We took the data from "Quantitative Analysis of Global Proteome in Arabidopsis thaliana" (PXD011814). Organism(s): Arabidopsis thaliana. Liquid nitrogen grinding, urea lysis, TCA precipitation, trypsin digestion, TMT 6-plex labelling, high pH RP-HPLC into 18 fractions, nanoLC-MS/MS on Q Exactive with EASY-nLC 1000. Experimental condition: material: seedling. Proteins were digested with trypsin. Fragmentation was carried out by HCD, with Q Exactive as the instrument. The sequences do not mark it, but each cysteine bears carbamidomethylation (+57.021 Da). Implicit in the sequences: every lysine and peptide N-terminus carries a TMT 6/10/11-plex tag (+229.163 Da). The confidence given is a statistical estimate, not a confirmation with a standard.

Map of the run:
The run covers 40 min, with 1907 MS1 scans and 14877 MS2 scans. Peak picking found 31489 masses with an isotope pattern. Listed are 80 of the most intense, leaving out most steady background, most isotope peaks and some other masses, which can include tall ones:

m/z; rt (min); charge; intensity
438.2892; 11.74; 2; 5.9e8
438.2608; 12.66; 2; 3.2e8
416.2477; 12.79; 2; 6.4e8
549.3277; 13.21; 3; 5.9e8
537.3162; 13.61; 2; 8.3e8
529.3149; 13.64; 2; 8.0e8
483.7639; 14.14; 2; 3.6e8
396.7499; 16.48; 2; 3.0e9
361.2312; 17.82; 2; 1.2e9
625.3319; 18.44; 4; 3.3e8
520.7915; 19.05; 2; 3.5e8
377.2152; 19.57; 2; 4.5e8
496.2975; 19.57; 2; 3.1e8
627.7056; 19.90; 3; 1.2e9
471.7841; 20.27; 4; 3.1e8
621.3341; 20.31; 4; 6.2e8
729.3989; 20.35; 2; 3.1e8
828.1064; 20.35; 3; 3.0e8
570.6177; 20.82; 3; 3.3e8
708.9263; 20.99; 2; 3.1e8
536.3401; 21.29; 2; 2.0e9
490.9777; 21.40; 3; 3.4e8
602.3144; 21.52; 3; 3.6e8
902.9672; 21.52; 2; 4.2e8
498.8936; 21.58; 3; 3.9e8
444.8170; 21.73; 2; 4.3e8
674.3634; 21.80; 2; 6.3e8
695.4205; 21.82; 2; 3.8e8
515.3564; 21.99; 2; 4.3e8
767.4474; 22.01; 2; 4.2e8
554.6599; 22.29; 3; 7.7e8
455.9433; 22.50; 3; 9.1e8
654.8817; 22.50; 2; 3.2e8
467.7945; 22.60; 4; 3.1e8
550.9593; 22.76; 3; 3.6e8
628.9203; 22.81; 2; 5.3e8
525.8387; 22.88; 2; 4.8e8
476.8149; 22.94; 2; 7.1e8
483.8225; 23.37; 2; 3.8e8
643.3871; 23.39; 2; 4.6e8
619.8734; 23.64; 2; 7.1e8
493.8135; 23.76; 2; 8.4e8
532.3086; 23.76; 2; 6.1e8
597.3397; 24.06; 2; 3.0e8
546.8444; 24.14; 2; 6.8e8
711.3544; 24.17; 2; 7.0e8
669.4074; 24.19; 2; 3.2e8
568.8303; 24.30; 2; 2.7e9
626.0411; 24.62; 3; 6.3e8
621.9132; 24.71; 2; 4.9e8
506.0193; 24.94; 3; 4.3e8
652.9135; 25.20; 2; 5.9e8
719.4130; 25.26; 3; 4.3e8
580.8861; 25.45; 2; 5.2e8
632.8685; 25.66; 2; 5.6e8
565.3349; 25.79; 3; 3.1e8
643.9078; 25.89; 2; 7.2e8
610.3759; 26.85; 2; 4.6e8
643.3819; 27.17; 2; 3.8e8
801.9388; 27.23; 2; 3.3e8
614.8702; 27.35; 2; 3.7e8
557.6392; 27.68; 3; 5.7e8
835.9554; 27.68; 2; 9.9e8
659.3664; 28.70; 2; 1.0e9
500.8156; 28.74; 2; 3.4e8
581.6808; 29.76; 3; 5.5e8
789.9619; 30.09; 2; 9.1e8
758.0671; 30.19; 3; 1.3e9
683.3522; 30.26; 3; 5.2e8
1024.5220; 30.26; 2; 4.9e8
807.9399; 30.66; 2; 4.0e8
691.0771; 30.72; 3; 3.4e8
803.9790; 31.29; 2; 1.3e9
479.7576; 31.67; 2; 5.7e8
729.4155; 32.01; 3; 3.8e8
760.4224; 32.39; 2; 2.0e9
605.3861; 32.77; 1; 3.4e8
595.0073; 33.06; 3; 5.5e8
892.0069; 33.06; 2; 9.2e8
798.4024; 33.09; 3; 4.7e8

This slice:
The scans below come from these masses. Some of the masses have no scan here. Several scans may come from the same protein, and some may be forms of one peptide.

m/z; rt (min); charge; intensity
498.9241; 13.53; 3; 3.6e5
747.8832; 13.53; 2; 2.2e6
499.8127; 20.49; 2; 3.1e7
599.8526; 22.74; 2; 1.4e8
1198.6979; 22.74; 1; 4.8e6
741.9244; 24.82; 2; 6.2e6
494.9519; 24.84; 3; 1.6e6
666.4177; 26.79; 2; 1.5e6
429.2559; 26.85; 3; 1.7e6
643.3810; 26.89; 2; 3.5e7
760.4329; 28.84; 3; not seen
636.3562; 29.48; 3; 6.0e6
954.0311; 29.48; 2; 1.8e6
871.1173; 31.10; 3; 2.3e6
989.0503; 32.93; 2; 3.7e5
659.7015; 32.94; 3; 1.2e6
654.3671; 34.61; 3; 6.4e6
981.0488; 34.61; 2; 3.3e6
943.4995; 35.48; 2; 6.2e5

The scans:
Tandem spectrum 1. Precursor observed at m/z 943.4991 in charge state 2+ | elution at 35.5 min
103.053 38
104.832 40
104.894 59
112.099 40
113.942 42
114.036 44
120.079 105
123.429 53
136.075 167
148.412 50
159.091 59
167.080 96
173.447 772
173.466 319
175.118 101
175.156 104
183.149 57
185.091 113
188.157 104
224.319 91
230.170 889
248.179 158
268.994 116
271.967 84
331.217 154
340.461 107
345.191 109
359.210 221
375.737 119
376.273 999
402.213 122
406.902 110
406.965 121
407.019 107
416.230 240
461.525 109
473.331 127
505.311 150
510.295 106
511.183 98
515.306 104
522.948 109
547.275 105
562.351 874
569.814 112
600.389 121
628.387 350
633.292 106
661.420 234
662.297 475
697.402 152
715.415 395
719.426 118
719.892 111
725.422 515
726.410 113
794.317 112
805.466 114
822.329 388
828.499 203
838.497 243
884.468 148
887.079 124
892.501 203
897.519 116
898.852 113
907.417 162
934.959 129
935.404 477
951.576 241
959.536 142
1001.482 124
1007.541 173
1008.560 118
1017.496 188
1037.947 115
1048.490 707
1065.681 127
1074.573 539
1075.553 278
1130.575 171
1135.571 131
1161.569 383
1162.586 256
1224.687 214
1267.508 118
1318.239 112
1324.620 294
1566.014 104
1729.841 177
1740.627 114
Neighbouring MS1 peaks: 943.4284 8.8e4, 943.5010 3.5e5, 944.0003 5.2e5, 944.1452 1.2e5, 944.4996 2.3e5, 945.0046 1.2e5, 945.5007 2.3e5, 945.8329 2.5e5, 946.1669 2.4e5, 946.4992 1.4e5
Peptide candidates:
1. EGMDCILLYWK: almost certain
Protein: Elongation factor P (EF-P) family protein (At3g08740, A0A654F590)
Peak identities:
136.075 → imm(Y)
159.091 → imm(W)
230.170 → tag ion
331.217 → a1
359.210 → b1
376.273 → y1
416.230 → b2
547.275 → b3
562.351 → y2
662.297 → b4
725.422 → y3
822.329 → b5
838.497 → y4
907.417 → a6
935.404 → b6
951.576 → y5
1048.490 → b7
1161.569 → b8
1224.687 → y7
1324.620 → b9

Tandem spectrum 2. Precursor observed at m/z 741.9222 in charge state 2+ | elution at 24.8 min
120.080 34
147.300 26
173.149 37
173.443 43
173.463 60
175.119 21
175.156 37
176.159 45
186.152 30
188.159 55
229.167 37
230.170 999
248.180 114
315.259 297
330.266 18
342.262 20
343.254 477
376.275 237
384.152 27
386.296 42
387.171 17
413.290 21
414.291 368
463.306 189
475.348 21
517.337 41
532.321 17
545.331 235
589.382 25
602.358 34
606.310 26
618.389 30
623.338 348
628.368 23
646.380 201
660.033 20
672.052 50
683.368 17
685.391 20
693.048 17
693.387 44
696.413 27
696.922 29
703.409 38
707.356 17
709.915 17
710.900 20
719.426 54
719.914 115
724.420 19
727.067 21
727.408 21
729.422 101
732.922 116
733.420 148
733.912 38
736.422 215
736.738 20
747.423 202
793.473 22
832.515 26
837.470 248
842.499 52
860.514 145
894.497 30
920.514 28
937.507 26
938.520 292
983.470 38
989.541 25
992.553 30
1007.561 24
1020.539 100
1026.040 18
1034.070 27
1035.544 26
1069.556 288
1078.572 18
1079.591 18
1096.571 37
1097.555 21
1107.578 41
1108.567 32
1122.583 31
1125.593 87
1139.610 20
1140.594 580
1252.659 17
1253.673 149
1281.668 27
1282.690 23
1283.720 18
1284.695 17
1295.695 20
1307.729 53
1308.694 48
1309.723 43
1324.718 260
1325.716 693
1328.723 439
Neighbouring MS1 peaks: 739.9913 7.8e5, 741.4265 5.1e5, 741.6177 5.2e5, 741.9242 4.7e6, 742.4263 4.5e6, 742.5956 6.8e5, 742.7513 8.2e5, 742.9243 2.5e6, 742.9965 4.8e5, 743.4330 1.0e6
Peptide candidates:
1. IAMTTLCSK: almost certain
Protein: T-complex protein 1 subunit beta (CCT2, Q940P8)
Peak identities:
230.170 → tag ion
315.259 → a1
343.254 → b1
376.275 → y1
386.296 → a2
414.291 → b2
463.306 → y2
517.337 → a3
545.331 → b3
606.310 → y3-NH3
623.338 → y3
628.368 → b4-H2O
646.380 → b4
729.422 → b5-H2O
732.922 → parent-H2O²⁺
733.420 → parent-H2O²⁺+i
736.422 → y4
747.423 → b5
832.515 → a6
837.470 → y5
842.499 → b6-H2O
860.514 → b6
920.514 → y6-H2O
938.520 → y6
992.553 → a7
1020.539 → b7
1069.556 → y7
1107.578 → b8
1122.583 → y8-H2O
1140.594 → y8

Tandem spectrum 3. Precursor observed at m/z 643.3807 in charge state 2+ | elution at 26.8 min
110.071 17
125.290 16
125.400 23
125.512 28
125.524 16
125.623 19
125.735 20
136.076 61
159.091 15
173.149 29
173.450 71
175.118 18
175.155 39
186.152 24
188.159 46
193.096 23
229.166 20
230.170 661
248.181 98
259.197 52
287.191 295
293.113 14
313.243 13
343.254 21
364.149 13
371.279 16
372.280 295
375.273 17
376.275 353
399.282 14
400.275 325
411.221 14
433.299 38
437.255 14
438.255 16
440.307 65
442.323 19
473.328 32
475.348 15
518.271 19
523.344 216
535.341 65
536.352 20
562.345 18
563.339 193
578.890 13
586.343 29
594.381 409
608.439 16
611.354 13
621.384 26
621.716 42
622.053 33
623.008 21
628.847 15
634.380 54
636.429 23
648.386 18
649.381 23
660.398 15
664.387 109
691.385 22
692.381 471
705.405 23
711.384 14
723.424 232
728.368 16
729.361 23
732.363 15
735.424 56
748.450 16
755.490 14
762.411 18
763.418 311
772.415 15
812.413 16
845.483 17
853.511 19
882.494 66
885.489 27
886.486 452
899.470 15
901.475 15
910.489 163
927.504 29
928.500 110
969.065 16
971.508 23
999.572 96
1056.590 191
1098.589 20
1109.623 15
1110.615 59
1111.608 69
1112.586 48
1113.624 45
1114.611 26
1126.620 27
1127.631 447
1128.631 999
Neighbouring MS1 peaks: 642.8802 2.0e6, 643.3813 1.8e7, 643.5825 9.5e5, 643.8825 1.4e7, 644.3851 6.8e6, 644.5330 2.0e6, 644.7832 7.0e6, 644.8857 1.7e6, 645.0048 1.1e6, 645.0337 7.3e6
Peptide candidates:
1. GIYEAFK: almost certain
Protein: T-complex protein 1 subunit beta (CCT2, Q940P8)
Peak identities:
136.076 → imm(Y)
230.170 → tag ion
259.197 → a1
287.191 → b1
293.113 → int. YE
364.149 → int. YEA
372.280 → a2
376.275 → y1
400.275 → b2
523.344 → y2
535.341 → a3
563.339 → b3
594.381 → y3
634.380 → parent-H2O²⁺
664.387 → a4
692.381 → b4
723.424 → y4
735.424 → a5
763.418 → b5
882.494 → a6
886.486 → y5
910.489 → b6
999.572 → y6

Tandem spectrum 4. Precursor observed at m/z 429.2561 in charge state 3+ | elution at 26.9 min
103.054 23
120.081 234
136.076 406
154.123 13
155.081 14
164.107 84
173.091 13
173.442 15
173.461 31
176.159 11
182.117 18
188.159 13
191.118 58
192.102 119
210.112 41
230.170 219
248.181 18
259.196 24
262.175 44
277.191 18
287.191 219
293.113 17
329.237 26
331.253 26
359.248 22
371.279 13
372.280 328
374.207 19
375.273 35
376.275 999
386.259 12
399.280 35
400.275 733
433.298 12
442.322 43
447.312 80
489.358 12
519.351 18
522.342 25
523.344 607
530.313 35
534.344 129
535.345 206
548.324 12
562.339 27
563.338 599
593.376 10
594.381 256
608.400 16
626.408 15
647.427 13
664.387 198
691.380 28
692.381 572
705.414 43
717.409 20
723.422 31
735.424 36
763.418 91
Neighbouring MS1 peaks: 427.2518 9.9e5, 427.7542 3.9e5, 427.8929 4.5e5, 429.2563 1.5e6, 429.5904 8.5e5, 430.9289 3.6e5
The same neutral mass as scan 3, in a different charge state and at about the same time. Shared peaks include that scan's b2, b3, b4, b5, y1, y2, y3 and y4.
Peptide candidates:
1. GIYEAFK: almost certain
Protein: T-complex protein 1 subunit beta (CCT2, Q940P8)
Peak identities:
120.081 → imm(F)
136.076 → imm(Y)
230.170 → tag ion
259.196 → a1
262.175 → y2²⁺
287.191 → b1
293.113 → int. YE
359.248 → y1-NH3
372.280 → a2
376.275 → y1
400.275 → b2
523.344 → y2
535.345 → a3
563.338 → b3
594.381 → y3
664.387 → a4
692.381 → b4
705.414 → y4-H2O
723.422 → y4
735.424 → a5
763.418 → b5

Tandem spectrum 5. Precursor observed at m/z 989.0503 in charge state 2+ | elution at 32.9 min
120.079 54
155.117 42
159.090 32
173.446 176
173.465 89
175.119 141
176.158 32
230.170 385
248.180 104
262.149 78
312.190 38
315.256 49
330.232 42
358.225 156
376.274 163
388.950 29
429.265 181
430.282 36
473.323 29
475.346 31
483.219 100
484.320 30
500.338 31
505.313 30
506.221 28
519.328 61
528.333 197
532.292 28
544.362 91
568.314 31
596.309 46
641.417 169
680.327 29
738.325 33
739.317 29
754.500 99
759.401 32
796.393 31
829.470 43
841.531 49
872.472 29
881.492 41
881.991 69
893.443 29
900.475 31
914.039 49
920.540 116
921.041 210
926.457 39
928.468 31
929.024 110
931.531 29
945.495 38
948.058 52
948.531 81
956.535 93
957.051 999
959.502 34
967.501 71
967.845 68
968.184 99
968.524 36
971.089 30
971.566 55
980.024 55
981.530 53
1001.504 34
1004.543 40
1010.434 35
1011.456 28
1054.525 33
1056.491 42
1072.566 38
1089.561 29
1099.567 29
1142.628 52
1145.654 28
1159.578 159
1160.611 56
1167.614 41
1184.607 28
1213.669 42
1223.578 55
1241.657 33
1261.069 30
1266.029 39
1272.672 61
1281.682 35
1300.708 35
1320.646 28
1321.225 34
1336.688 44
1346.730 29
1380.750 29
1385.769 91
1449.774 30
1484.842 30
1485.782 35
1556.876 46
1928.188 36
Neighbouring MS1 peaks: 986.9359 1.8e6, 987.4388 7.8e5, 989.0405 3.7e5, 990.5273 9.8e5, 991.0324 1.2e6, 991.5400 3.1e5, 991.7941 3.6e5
Peptide candidates:
1. QAVLLSATEASEM[Oxidation]ILR: almost certain
Protein: T-complex protein 1 subunit beta (CCT2, Q940P8)
Peak identities:
175.119 → y1
230.170 → tag ion
330.232 → a1
358.225 → b1
429.265 → b2
484.320 → y4-CH4SO
500.338 → a3
528.333 → b3
641.417 → b4
754.500 → b5
841.531 → b6
900.475 → y8-CH4SO
957.051 → parent-CH4SO²⁺
1072.566 → y10-CH4SO
1272.672 → y12-CH4SO

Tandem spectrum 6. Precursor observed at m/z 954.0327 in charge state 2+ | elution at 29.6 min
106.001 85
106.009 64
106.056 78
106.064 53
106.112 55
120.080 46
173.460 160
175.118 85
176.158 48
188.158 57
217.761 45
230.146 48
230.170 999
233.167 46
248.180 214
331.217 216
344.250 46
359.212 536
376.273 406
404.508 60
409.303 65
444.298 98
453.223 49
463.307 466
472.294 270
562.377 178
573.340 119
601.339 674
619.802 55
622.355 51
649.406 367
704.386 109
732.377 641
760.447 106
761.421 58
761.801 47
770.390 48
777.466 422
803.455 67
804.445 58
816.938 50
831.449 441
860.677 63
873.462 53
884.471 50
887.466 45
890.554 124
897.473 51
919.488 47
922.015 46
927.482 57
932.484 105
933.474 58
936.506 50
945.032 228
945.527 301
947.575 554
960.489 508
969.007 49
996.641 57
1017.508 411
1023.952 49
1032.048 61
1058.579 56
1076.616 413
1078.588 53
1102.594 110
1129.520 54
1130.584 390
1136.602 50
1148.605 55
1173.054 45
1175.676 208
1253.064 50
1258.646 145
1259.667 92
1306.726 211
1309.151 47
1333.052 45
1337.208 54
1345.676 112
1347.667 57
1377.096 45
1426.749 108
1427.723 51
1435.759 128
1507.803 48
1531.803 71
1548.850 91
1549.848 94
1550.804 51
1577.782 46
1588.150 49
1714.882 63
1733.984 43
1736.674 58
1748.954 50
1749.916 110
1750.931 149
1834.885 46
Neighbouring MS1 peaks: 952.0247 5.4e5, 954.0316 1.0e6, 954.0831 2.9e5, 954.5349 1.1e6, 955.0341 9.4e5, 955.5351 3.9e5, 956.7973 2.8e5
Peptide candidates:
1. ELEMVEGIQSVSK: almost certain
Protein: F13K23.5 protein (F13K23.5, Q9LPW9)
Peak identities:
230.170 → tag ion
331.217 → a1
359.212 → b1
376.273 → y1
444.298 → a2
463.307 → y2
472.294 → b2
562.377 → y3
573.340 → a3
601.339 → b3
649.406 → y4
704.386 → a4
732.377 → b4
760.447 → y5-NH3
777.466 → y5
803.455 → a5
831.449 → b5
890.554 → y6
945.032 → parent-H2O²⁺
945.527 → parent-NH3²⁺
947.575 → y7
960.489 → b6
1017.508 → b7
1076.616 → y8
1102.594 → a8
1130.584 → b8
1175.676 → y9
1258.646 → b9
1306.726 → y10
1345.676 → b10
1426.749 → b11-H2O
1427.723 → b11-NH3
1435.759 → y11
1531.803 → b12
1548.850 → y12
1549.848 → y12+i

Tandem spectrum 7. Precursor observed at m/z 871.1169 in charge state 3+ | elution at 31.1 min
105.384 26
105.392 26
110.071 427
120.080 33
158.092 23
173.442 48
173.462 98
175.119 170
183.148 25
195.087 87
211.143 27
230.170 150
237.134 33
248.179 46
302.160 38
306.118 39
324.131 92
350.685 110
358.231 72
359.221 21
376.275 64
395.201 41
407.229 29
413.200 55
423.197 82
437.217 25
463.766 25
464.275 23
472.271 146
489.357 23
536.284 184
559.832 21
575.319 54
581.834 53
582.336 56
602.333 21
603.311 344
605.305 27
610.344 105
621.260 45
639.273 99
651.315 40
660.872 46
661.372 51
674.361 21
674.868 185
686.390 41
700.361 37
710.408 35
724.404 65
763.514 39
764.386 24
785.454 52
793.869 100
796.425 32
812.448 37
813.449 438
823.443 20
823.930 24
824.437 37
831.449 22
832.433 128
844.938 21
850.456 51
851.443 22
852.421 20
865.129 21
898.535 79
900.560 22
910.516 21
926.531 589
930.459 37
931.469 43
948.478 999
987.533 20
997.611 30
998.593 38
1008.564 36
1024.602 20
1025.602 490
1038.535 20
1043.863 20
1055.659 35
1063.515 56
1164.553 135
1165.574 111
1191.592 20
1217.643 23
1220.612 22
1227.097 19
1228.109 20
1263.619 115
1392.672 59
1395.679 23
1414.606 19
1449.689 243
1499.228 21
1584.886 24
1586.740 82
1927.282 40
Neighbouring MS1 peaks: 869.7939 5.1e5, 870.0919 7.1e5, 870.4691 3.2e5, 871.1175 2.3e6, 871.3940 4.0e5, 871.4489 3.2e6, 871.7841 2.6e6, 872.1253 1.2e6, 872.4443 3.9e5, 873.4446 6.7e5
Peptide candidates:
1. QNMPLLVHGEVTDPSIDVFDR: almost certain
Protein: Dihydroorotase, mitochondrial (PYR4, O04904)
Peak identities:
110.071 → imm(H)
120.080 → imm(F)
158.092 → y1-NH3
175.119 → y1
183.148 → int. PL-CO
195.087 → int. HG
211.143 → int. PL
230.170 → tag ion
237.134 → int. VH
306.118 → int. HGE-H2O
324.131 → int. HGE
358.231 → b1
413.200 → int. VTDP
423.197 → int. VHGE
437.217 → y3
472.271 → b2
536.284 → y4
575.319 → a3
581.834 → b8²⁺
582.336 → b8²⁺+i
603.311 → b3
610.344 → b9²⁺
651.315 → y5
674.868 → b10²⁺
700.361 → b4
724.404 → b11²⁺
764.386 → y6
785.454 → a5
793.869 → y14²⁺
796.425 → b5-NH3
813.449 → b5
823.443 → b13-H2O²⁺
823.930 → b13-NH3²⁺
824.437 → b13-NH3²⁺+i
832.433 → b13²⁺
898.535 → a6
926.531 → b6
930.459 → y8-H2O
931.469 → y8-H2O+i
948.478 → y8
997.611 → a7
1008.564 → b7-NH3
1025.602 → b7
1038.535 → b17²⁺
1063.515 → y9
1164.553 → y10
1263.619 → y11
1392.672 → y12
1449.689 → y13
1586.740 → y14

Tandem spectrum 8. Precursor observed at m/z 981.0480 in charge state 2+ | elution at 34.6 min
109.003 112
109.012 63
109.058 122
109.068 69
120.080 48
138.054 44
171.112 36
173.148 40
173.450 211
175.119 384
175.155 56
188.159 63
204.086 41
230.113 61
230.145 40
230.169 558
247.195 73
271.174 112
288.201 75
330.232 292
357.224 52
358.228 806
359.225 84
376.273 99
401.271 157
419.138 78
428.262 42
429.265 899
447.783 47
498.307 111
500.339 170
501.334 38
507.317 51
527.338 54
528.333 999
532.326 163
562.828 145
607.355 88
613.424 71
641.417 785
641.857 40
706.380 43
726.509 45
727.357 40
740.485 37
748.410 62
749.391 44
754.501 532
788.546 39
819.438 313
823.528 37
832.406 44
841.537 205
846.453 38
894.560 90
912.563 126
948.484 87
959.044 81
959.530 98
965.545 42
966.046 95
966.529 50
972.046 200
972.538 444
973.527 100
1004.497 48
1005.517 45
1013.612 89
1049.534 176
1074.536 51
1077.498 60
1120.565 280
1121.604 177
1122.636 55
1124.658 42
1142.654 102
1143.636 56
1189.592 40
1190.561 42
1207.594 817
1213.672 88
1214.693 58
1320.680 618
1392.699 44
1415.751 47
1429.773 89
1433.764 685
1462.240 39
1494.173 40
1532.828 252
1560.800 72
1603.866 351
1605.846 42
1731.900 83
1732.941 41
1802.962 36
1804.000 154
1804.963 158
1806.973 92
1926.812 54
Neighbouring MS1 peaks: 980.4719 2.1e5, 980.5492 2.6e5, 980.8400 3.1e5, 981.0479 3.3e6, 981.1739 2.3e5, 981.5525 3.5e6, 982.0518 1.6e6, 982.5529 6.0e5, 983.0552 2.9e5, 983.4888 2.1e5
Against scan 5, this peptide measures about 16.00 Da lighter. Shared peaks include scan 5's b1, b2, b3, b4, b5, b6 and y1.
Peptide candidates:
1. QAVLLSATEASEMILR: almost certain
Protein: T-complex protein 1 subunit beta (CCT2, Q940P8)
Peak identities:
171.112 → int. AV
175.119 → y1
230.169 → tag ion
271.174 → y2-NH3
288.201 → y2
330.232 → a1
358.228 → b1
401.271 → a2
429.265 → b2
500.339 → a3
528.333 → b3
532.326 → y4
613.424 → a4
641.417 → b4
726.509 → a5
754.501 → b5
819.438 → y7
823.528 → b6-H2O
841.537 → b6
894.560 → b7-H2O
912.563 → b7
948.484 → y8
972.046 → parent-H2O²⁺
972.538 → parent-NH3²⁺
1013.612 → b8
1049.534 → y9
1120.565 → y10
1124.658 → b9-H2O
1142.654 → b9
1189.592 → y11-H2O
1190.561 → y11-NH3
1207.594 → y11
1320.680 → y12
1415.751 → y13-H2O
1429.773 → b12
1433.764 → y13
1532.828 → y14
1560.800 → b13
1603.866 → y15

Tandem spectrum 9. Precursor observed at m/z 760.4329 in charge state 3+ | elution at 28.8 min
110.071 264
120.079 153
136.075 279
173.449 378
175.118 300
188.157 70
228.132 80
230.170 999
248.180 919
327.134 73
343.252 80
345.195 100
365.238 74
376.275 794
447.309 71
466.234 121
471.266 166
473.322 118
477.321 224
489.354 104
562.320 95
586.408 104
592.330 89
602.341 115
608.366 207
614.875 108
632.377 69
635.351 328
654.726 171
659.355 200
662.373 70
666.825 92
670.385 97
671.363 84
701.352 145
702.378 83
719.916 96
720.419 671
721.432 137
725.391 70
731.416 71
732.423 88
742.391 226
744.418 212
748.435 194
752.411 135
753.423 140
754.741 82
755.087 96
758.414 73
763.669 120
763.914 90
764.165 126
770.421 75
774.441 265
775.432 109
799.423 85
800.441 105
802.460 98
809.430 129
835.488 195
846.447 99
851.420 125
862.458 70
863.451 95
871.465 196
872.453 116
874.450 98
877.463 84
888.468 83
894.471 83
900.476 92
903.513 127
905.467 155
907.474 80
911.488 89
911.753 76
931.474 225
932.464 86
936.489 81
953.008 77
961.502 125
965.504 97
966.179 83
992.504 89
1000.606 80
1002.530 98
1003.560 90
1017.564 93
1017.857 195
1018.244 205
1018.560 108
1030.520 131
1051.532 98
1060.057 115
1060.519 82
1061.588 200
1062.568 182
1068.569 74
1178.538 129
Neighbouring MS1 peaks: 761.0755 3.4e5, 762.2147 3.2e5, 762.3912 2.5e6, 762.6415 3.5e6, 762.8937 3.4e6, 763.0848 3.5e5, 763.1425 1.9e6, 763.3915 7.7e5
Peptide candidates:
1. QSFMQLSPKPWDK: highly likely
Protein: Polyadenylate-binding protein-interacting protein 7 (CID7, O64843)
Peak identities:
120.079 → imm(F)
230.170 → tag ion
376.275 → y1
592.330 → b3
614.875 → y6²⁺
744.418 → b9-H2O²⁺
753.423 → b9²⁺
774.441 → y4
835.488 → y10-H2O²⁺
851.420 → b5
953.008 → y12-NH3²⁺
1051.532 → b7

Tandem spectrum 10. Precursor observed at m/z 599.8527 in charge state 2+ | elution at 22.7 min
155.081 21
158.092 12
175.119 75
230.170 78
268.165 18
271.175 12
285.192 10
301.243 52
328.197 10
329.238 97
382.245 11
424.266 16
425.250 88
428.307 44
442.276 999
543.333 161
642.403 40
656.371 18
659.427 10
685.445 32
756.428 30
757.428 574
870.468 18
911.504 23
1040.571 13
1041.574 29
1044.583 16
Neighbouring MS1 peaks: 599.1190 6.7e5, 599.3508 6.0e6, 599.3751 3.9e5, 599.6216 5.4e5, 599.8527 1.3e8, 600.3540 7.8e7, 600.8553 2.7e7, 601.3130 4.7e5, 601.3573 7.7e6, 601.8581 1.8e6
Peptide candidates:
1. VVDVDPGLR: almost certain
Protein: Elongation factor P (EF-P) family protein (At3g08740, A0A654F590)
Peak identities:
155.081 → int. PG
158.092 → y1-NH3
175.119 → y1
230.170 → tag ion
268.165 → int. PGL
271.175 → y2-NH3
301.243 → a1
328.197 → y3-NH3
329.238 → b1
424.266 → y4-H2O
425.250 → y4-NH3
428.307 → b2
442.276 → y4
543.333 → b3
642.403 → b4
656.371 → y6
757.428 → b5
870.468 → y8
911.504 → b7

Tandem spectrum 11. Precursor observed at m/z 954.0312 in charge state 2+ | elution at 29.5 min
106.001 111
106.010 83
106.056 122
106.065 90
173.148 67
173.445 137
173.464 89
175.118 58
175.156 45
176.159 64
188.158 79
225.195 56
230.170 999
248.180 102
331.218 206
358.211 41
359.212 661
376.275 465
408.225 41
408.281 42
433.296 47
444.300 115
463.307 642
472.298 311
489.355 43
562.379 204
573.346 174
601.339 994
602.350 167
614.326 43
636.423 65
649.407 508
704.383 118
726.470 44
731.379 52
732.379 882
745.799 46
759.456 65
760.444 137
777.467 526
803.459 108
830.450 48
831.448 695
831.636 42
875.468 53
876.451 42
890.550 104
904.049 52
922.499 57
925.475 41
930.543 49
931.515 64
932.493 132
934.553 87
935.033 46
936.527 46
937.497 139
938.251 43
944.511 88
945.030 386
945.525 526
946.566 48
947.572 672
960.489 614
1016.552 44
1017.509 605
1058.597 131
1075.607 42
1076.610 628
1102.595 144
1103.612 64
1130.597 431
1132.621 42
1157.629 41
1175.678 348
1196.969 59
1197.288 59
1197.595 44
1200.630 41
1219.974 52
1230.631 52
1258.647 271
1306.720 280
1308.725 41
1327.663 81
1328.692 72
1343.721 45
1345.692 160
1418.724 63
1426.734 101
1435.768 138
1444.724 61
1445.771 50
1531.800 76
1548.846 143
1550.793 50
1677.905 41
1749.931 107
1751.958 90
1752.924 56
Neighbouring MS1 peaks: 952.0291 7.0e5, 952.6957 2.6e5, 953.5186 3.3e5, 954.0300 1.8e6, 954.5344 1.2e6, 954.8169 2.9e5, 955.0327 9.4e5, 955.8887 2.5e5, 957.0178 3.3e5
The same precursor as scan 6 and at about the same time. Shared peaks include scan 6's y5, y6, y7, y8, y9, y10, y11 and y12.
Peptide candidates:
1. ELEMVEGIQSVSK: almost certain
Protein: F13K23.5 protein (F13K23.5, Q9LPW9)
Peak identities:
230.170 → tag ion
331.218 → a1
359.212 → b1
376.275 → y1
444.300 → a2
463.307 → y2
472.298 → b2
562.379 → y3
573.346 → a3
601.339 → b3
649.407 → y4
704.383 → a4
732.379 → b4
759.456 → y5-H2O
760.444 → y5-NH3
777.467 → y5
831.448 → b5
890.550 → y6
930.543 → y7-NH3
932.493 → a6
945.030 → parent-H2O²⁺
945.525 → parent-NH3²⁺
947.572 → y7
960.489 → b6
1017.509 → b7
1058.597 → y8-H2O
1076.610 → y8
1102.595 → a8
1130.597 → b8
1175.678 → y9
1258.647 → b9
1306.720 → y10
1327.663 → b10-H2O
1345.692 → b10
1418.724 → y11-NH3
1426.734 → b11-H2O
1435.768 → y11
1531.800 → b12
1548.846 → y12

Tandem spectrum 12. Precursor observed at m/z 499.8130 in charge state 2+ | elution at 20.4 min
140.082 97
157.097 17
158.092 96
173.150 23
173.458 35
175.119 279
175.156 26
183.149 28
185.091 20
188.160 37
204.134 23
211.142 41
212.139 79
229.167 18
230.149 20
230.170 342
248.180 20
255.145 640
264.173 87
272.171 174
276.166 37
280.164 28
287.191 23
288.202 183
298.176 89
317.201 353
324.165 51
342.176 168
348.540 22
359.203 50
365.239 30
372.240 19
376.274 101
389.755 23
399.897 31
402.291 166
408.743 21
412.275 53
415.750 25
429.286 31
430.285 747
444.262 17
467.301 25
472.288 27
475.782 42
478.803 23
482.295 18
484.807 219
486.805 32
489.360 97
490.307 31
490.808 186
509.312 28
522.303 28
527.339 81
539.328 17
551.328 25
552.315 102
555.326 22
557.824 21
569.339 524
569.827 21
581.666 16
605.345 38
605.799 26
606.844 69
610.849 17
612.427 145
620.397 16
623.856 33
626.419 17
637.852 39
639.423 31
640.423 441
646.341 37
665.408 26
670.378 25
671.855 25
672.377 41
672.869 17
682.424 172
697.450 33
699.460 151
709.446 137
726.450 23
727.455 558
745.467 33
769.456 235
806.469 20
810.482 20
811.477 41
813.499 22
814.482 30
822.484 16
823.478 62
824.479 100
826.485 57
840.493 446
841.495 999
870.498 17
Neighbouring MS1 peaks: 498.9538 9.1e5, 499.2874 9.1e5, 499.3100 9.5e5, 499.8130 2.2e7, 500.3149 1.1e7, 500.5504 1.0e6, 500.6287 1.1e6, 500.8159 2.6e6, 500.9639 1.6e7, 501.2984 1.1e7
Peptide candidates:
1. SLPLSPR: highly likely
Protein: Beta-D-xylosidase 1 (BXL1, Q9FGY1)
Peak identities:
157.097 → int. SP-CO
158.092 → y1-NH3
175.119 → y1
183.149 → int. LP-CO
185.091 → int. SP
211.142 → int. LP
230.170 → tag ion
255.145 → y2-NH3
272.171 → y2
276.166 → y5-H2O²⁺
280.164 → int. PLS-H2O
298.176 → int. PLS
317.201 → b1
342.176 → y3-NH3
359.203 → y3
402.291 → a2
412.275 → b2-H2O
430.285 → b2
472.288 → y4
490.808 → parent-H2O²⁺
527.339 → b3
551.328 → y5-H2O
552.315 → y5-NH3
569.339 → y5
612.427 → a4
640.423 → b4
682.424 → y6
699.460 → a5
709.446 → b5-H2O
727.455 → b5

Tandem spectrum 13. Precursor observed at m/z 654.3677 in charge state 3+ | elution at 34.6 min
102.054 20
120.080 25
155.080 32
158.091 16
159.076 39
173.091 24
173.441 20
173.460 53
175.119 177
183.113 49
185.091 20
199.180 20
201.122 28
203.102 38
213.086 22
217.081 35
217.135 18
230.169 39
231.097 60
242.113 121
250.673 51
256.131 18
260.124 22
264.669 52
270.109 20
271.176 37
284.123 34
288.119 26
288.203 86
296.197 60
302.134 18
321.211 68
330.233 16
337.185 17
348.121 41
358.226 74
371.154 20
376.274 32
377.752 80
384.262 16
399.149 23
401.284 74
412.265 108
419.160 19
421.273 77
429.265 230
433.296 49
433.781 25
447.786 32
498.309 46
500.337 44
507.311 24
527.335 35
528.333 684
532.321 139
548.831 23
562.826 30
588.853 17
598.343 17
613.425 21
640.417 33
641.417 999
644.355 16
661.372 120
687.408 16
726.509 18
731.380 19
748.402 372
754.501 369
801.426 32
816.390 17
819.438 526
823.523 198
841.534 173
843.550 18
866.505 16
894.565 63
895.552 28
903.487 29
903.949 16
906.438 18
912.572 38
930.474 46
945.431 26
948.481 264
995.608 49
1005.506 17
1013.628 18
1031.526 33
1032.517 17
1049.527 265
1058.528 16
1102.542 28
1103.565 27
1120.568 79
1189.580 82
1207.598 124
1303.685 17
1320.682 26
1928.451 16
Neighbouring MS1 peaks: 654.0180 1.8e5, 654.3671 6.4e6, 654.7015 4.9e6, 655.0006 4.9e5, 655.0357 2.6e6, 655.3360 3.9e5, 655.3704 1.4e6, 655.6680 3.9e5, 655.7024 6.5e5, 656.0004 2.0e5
The same neutral mass as scan 8, at another charge and at about the same time. The peaks in common include scan 8's y1, y2, y7, y8, y9, y10, y11 and y12.
Peptide candidates:
1. QAVLLSATEASEMILR: almost certain
Protein: T-complex protein 1 subunit beta (CCT2, Q940P8)
Peak identities:
102.054 → imm(E)
155.080 → int. AT-H2O
158.091 → y1-NH3
159.076 → int. SA
173.091 → int. AT
175.119 → y1
183.113 → int. LS-H2O
201.122 → int. LS
203.102 → int. TE-CO
213.086 → int. TE-H2O
217.081 → int. SE
230.169 → tag ion
231.097 → int. TE
242.113 → int. SAT-H2O
260.124 → int. SAT
270.109 → int. EAS-H2O
271.176 → y2-NH3
284.123 → int. ATE-H2O
288.119 → int. EAS
288.203 → y2
302.134 → int. ATE
330.233 → a1
348.121 → int. SEM
358.226 → b1
384.262 → y3-NH3
401.284 → y3
419.160 → int. ASEM
429.265 → b2
500.337 → a3
528.333 → b3
613.425 → a4
641.417 → b4
661.372 → y5
726.509 → a5
731.380 → y6-NH3
748.402 → y6
754.501 → b5
801.426 → y7-H2O
819.438 → y7
823.523 → b6-H2O
841.534 → b6
894.565 → b7-H2O
895.552 → b7-NH3
912.572 → b7
930.474 → y8-H2O
948.481 → y8
995.608 → b8-H2O
1031.526 → y9-H2O
1049.527 → y9
1120.568 → y10
1189.580 → y11-H2O
1207.598 → y11
1320.682 → y12

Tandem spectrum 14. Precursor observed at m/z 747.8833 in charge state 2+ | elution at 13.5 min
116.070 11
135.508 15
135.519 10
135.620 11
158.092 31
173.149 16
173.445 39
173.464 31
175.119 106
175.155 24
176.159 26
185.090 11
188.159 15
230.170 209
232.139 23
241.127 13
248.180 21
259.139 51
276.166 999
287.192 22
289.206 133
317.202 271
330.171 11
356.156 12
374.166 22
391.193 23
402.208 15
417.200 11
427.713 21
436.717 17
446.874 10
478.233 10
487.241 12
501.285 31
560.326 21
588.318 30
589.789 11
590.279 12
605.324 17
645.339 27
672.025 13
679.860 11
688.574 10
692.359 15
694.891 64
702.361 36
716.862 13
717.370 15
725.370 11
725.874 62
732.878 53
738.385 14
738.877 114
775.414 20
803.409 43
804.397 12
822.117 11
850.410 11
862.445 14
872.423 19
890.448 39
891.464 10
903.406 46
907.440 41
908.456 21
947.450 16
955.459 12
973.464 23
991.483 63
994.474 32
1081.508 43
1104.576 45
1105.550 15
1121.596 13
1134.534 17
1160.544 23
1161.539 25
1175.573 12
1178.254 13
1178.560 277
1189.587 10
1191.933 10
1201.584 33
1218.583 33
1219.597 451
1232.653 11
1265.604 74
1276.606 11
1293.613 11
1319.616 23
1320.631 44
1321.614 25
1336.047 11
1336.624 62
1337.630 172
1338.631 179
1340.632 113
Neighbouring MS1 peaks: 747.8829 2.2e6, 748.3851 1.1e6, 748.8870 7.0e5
Peptide candidates:
1. SPSSGGTSTLDTR: almost certain
Protein: Polyadenylate-binding protein-interacting protein 7 (CID7, O64843)
Peak identities:
158.092 → y1-NH3
175.119 → y1
185.090 → int. PS
230.170 → tag ion
259.139 → y2-NH3
276.166 → y2
289.206 → a1
317.202 → b1
374.166 → y3-NH3
391.193 → y3
417.200 → y8-NH3²⁺
501.285 → b3
560.326 → a4
588.318 → b4
589.789 → y12²⁺
605.324 → y5
645.339 → b5
692.359 → y6
702.361 → b6
738.877 → parent-H2O²⁺
775.414 → a7
803.409 → b7
862.445 → a8
872.423 → b8-H2O
890.448 → b8
907.440 → y9
991.483 → b9
994.474 → y10
1081.508 → y11
1104.576 → b10
1160.544 → y12-H2O
1161.539 → y12-NH3
1178.560 → y12
1201.584 → b11-H2O
1219.597 → b11
1320.631 → b12

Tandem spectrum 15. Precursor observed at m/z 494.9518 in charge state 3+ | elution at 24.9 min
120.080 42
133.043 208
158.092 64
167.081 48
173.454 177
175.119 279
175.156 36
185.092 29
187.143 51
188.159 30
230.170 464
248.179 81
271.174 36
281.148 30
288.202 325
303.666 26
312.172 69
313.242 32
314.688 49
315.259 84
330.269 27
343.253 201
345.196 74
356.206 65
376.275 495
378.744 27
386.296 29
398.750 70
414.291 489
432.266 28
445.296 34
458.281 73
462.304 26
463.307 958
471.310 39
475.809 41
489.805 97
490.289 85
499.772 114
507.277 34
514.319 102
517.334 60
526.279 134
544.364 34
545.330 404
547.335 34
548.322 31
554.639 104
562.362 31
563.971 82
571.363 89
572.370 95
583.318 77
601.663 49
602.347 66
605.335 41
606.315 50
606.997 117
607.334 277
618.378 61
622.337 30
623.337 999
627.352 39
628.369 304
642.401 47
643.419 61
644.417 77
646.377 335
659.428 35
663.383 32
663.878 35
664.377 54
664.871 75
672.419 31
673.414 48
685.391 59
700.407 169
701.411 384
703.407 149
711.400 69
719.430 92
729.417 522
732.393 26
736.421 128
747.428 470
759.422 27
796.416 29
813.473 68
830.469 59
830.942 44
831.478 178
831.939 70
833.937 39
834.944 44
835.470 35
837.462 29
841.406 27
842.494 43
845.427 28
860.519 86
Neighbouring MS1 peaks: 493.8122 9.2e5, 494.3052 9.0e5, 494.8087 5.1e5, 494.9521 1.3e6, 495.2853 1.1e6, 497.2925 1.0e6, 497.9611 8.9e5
Same neutral mass as scan 2, at another charge and at about the same time. The peaks in common include scan 2's b3, b4, b5, y1, y2, y3, y4 and y5.
Peptide candidates:
1. IAMTTLCSK: almost certain
Protein: T-complex protein 1 subunit beta (CCT2, Q940P8)
Peak identities:
133.043 → imm(C(cam))
230.170 → tag ion
312.172 → y3²⁺
315.259 → a1
343.253 → b1
376.275 → y1
386.296 → a2
414.291 → b2
445.296 → y2-H2O
463.307 → y2
517.334 → a3
526.279 → y7-H2O²⁺
545.330 → b3
606.315 → y3-NH3
623.337 → y3
628.369 → b4-H2O
646.377 → b4
719.430 → a5
729.417 → b5-H2O
736.421 → y4
747.428 → b5
837.462 → y5
842.494 → b6-H2O

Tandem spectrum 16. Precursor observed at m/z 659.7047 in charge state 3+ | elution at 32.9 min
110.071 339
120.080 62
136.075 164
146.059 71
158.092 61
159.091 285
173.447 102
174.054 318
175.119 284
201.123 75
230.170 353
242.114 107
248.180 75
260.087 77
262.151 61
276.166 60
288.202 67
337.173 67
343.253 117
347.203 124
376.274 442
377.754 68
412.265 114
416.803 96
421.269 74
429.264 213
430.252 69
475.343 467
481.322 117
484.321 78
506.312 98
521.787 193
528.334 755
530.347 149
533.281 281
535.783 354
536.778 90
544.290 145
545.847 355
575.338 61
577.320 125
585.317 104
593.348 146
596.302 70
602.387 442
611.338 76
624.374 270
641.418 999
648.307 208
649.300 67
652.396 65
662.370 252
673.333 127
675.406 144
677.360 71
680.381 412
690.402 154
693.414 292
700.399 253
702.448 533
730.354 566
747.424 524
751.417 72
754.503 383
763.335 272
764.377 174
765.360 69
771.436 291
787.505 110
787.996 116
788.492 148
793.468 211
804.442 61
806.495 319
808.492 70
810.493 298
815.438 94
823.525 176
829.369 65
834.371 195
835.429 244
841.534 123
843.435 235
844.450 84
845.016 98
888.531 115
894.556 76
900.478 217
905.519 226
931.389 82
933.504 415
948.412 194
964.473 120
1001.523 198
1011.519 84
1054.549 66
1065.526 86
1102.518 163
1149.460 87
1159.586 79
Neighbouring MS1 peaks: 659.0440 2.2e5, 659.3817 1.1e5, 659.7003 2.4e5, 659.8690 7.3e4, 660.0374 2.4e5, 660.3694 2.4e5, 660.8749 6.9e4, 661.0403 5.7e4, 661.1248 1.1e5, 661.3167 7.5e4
Same neutral mass as scan 5, in a different charge state and at about the same time. Recurring here: that scan's b2, b3, b4, b5, b6 and y1.
Peptide candidates:
1. QAVLLSATEASEM[Oxidation]ILR: highly likely
Protein: T-complex protein 1 subunit beta (CCT2, Q940P8)
Peak identities:
158.092 → y1-NH3
175.119 → y1
230.170 → tag ion
288.202 → y2
429.264 → b2
484.321 → y4-CH4SO
528.334 → b3
641.418 → b4
677.360 → y5
700.399 → y6-CH4SO
754.503 → b5
771.436 → y7-CH4SO
823.525 → b6-H2O
835.429 → y7
841.534 → b6
894.556 → b7-H2O
900.478 → y8-CH4SO
964.473 → y8
1001.523 → y9-CH4SO
1065.526 → y9
1159.586 → y11-CH4SO

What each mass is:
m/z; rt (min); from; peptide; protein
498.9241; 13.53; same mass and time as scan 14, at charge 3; SPSSGGTSTLDTR; CID7
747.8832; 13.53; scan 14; SPSSGGTSTLDTR; CID7
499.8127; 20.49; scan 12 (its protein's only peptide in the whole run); SLPLSPR; BXL1 (rests on one peptide)
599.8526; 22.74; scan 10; VVDVDPGLR; Elongation factor P (EF-P) family protein (A0A654F590)
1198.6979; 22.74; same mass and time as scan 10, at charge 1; VVDVDPGLR; Elongation factor P (EF-P) family protein (A0A654F590)
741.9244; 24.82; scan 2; IAMTTLCSK; CCT2
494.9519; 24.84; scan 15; IAMTTLCSK; CCT2
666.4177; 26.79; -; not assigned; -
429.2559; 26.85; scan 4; GIYEAFK; CCT2
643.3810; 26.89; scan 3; GIYEAFK; CCT2
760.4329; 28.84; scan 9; QSFMQLSPKPWDK; CID7
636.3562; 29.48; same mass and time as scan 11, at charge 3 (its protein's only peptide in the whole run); ELEMVEGIQSVSK; F13K23.5 (rests on one peptide)
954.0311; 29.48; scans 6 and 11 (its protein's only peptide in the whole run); ELEMVEGIQSVSK; F13K23.5 (rests on one peptide)
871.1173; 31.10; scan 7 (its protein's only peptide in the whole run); QNMPLLVHGEVTDPSIDVFDR; PYR4 (rests on one peptide)
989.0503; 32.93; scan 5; QAVLLSATEASEM[Oxidation]ILR; CCT2
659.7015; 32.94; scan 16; QAVLLSATEASEM[Oxidation]ILR; CCT2
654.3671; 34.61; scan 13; QAVLLSATEASEMILR; CCT2
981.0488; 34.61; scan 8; QAVLLSATEASEMILR; CCT2
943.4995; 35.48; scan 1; EGMDCILLYWK; Elongation factor P (EF-P) family protein (A0A654F590)

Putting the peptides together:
- Scans 1 and 10: 2 peptides of Elongation factor P (EF-P) family protein (At3g08740, A0A654F590). These scans cover residues 158-168 and 184-192 of its 236 residues.
- Scans 2, 3, 4, 5, 8, 13, 15 and 16: 3 peptides of T-complex protein 1 subunit beta (CCT2, Q940P8). These scans cover residues 157-165, 487-493 and 496-511 of its 527 residues.
- Scans 9 and 14: 2 peptides of Polyadenylate-binding protein-interacting protein 7 (CID7, O64843). These scans cover residues 36-48 and 166-178 of its 567 residues.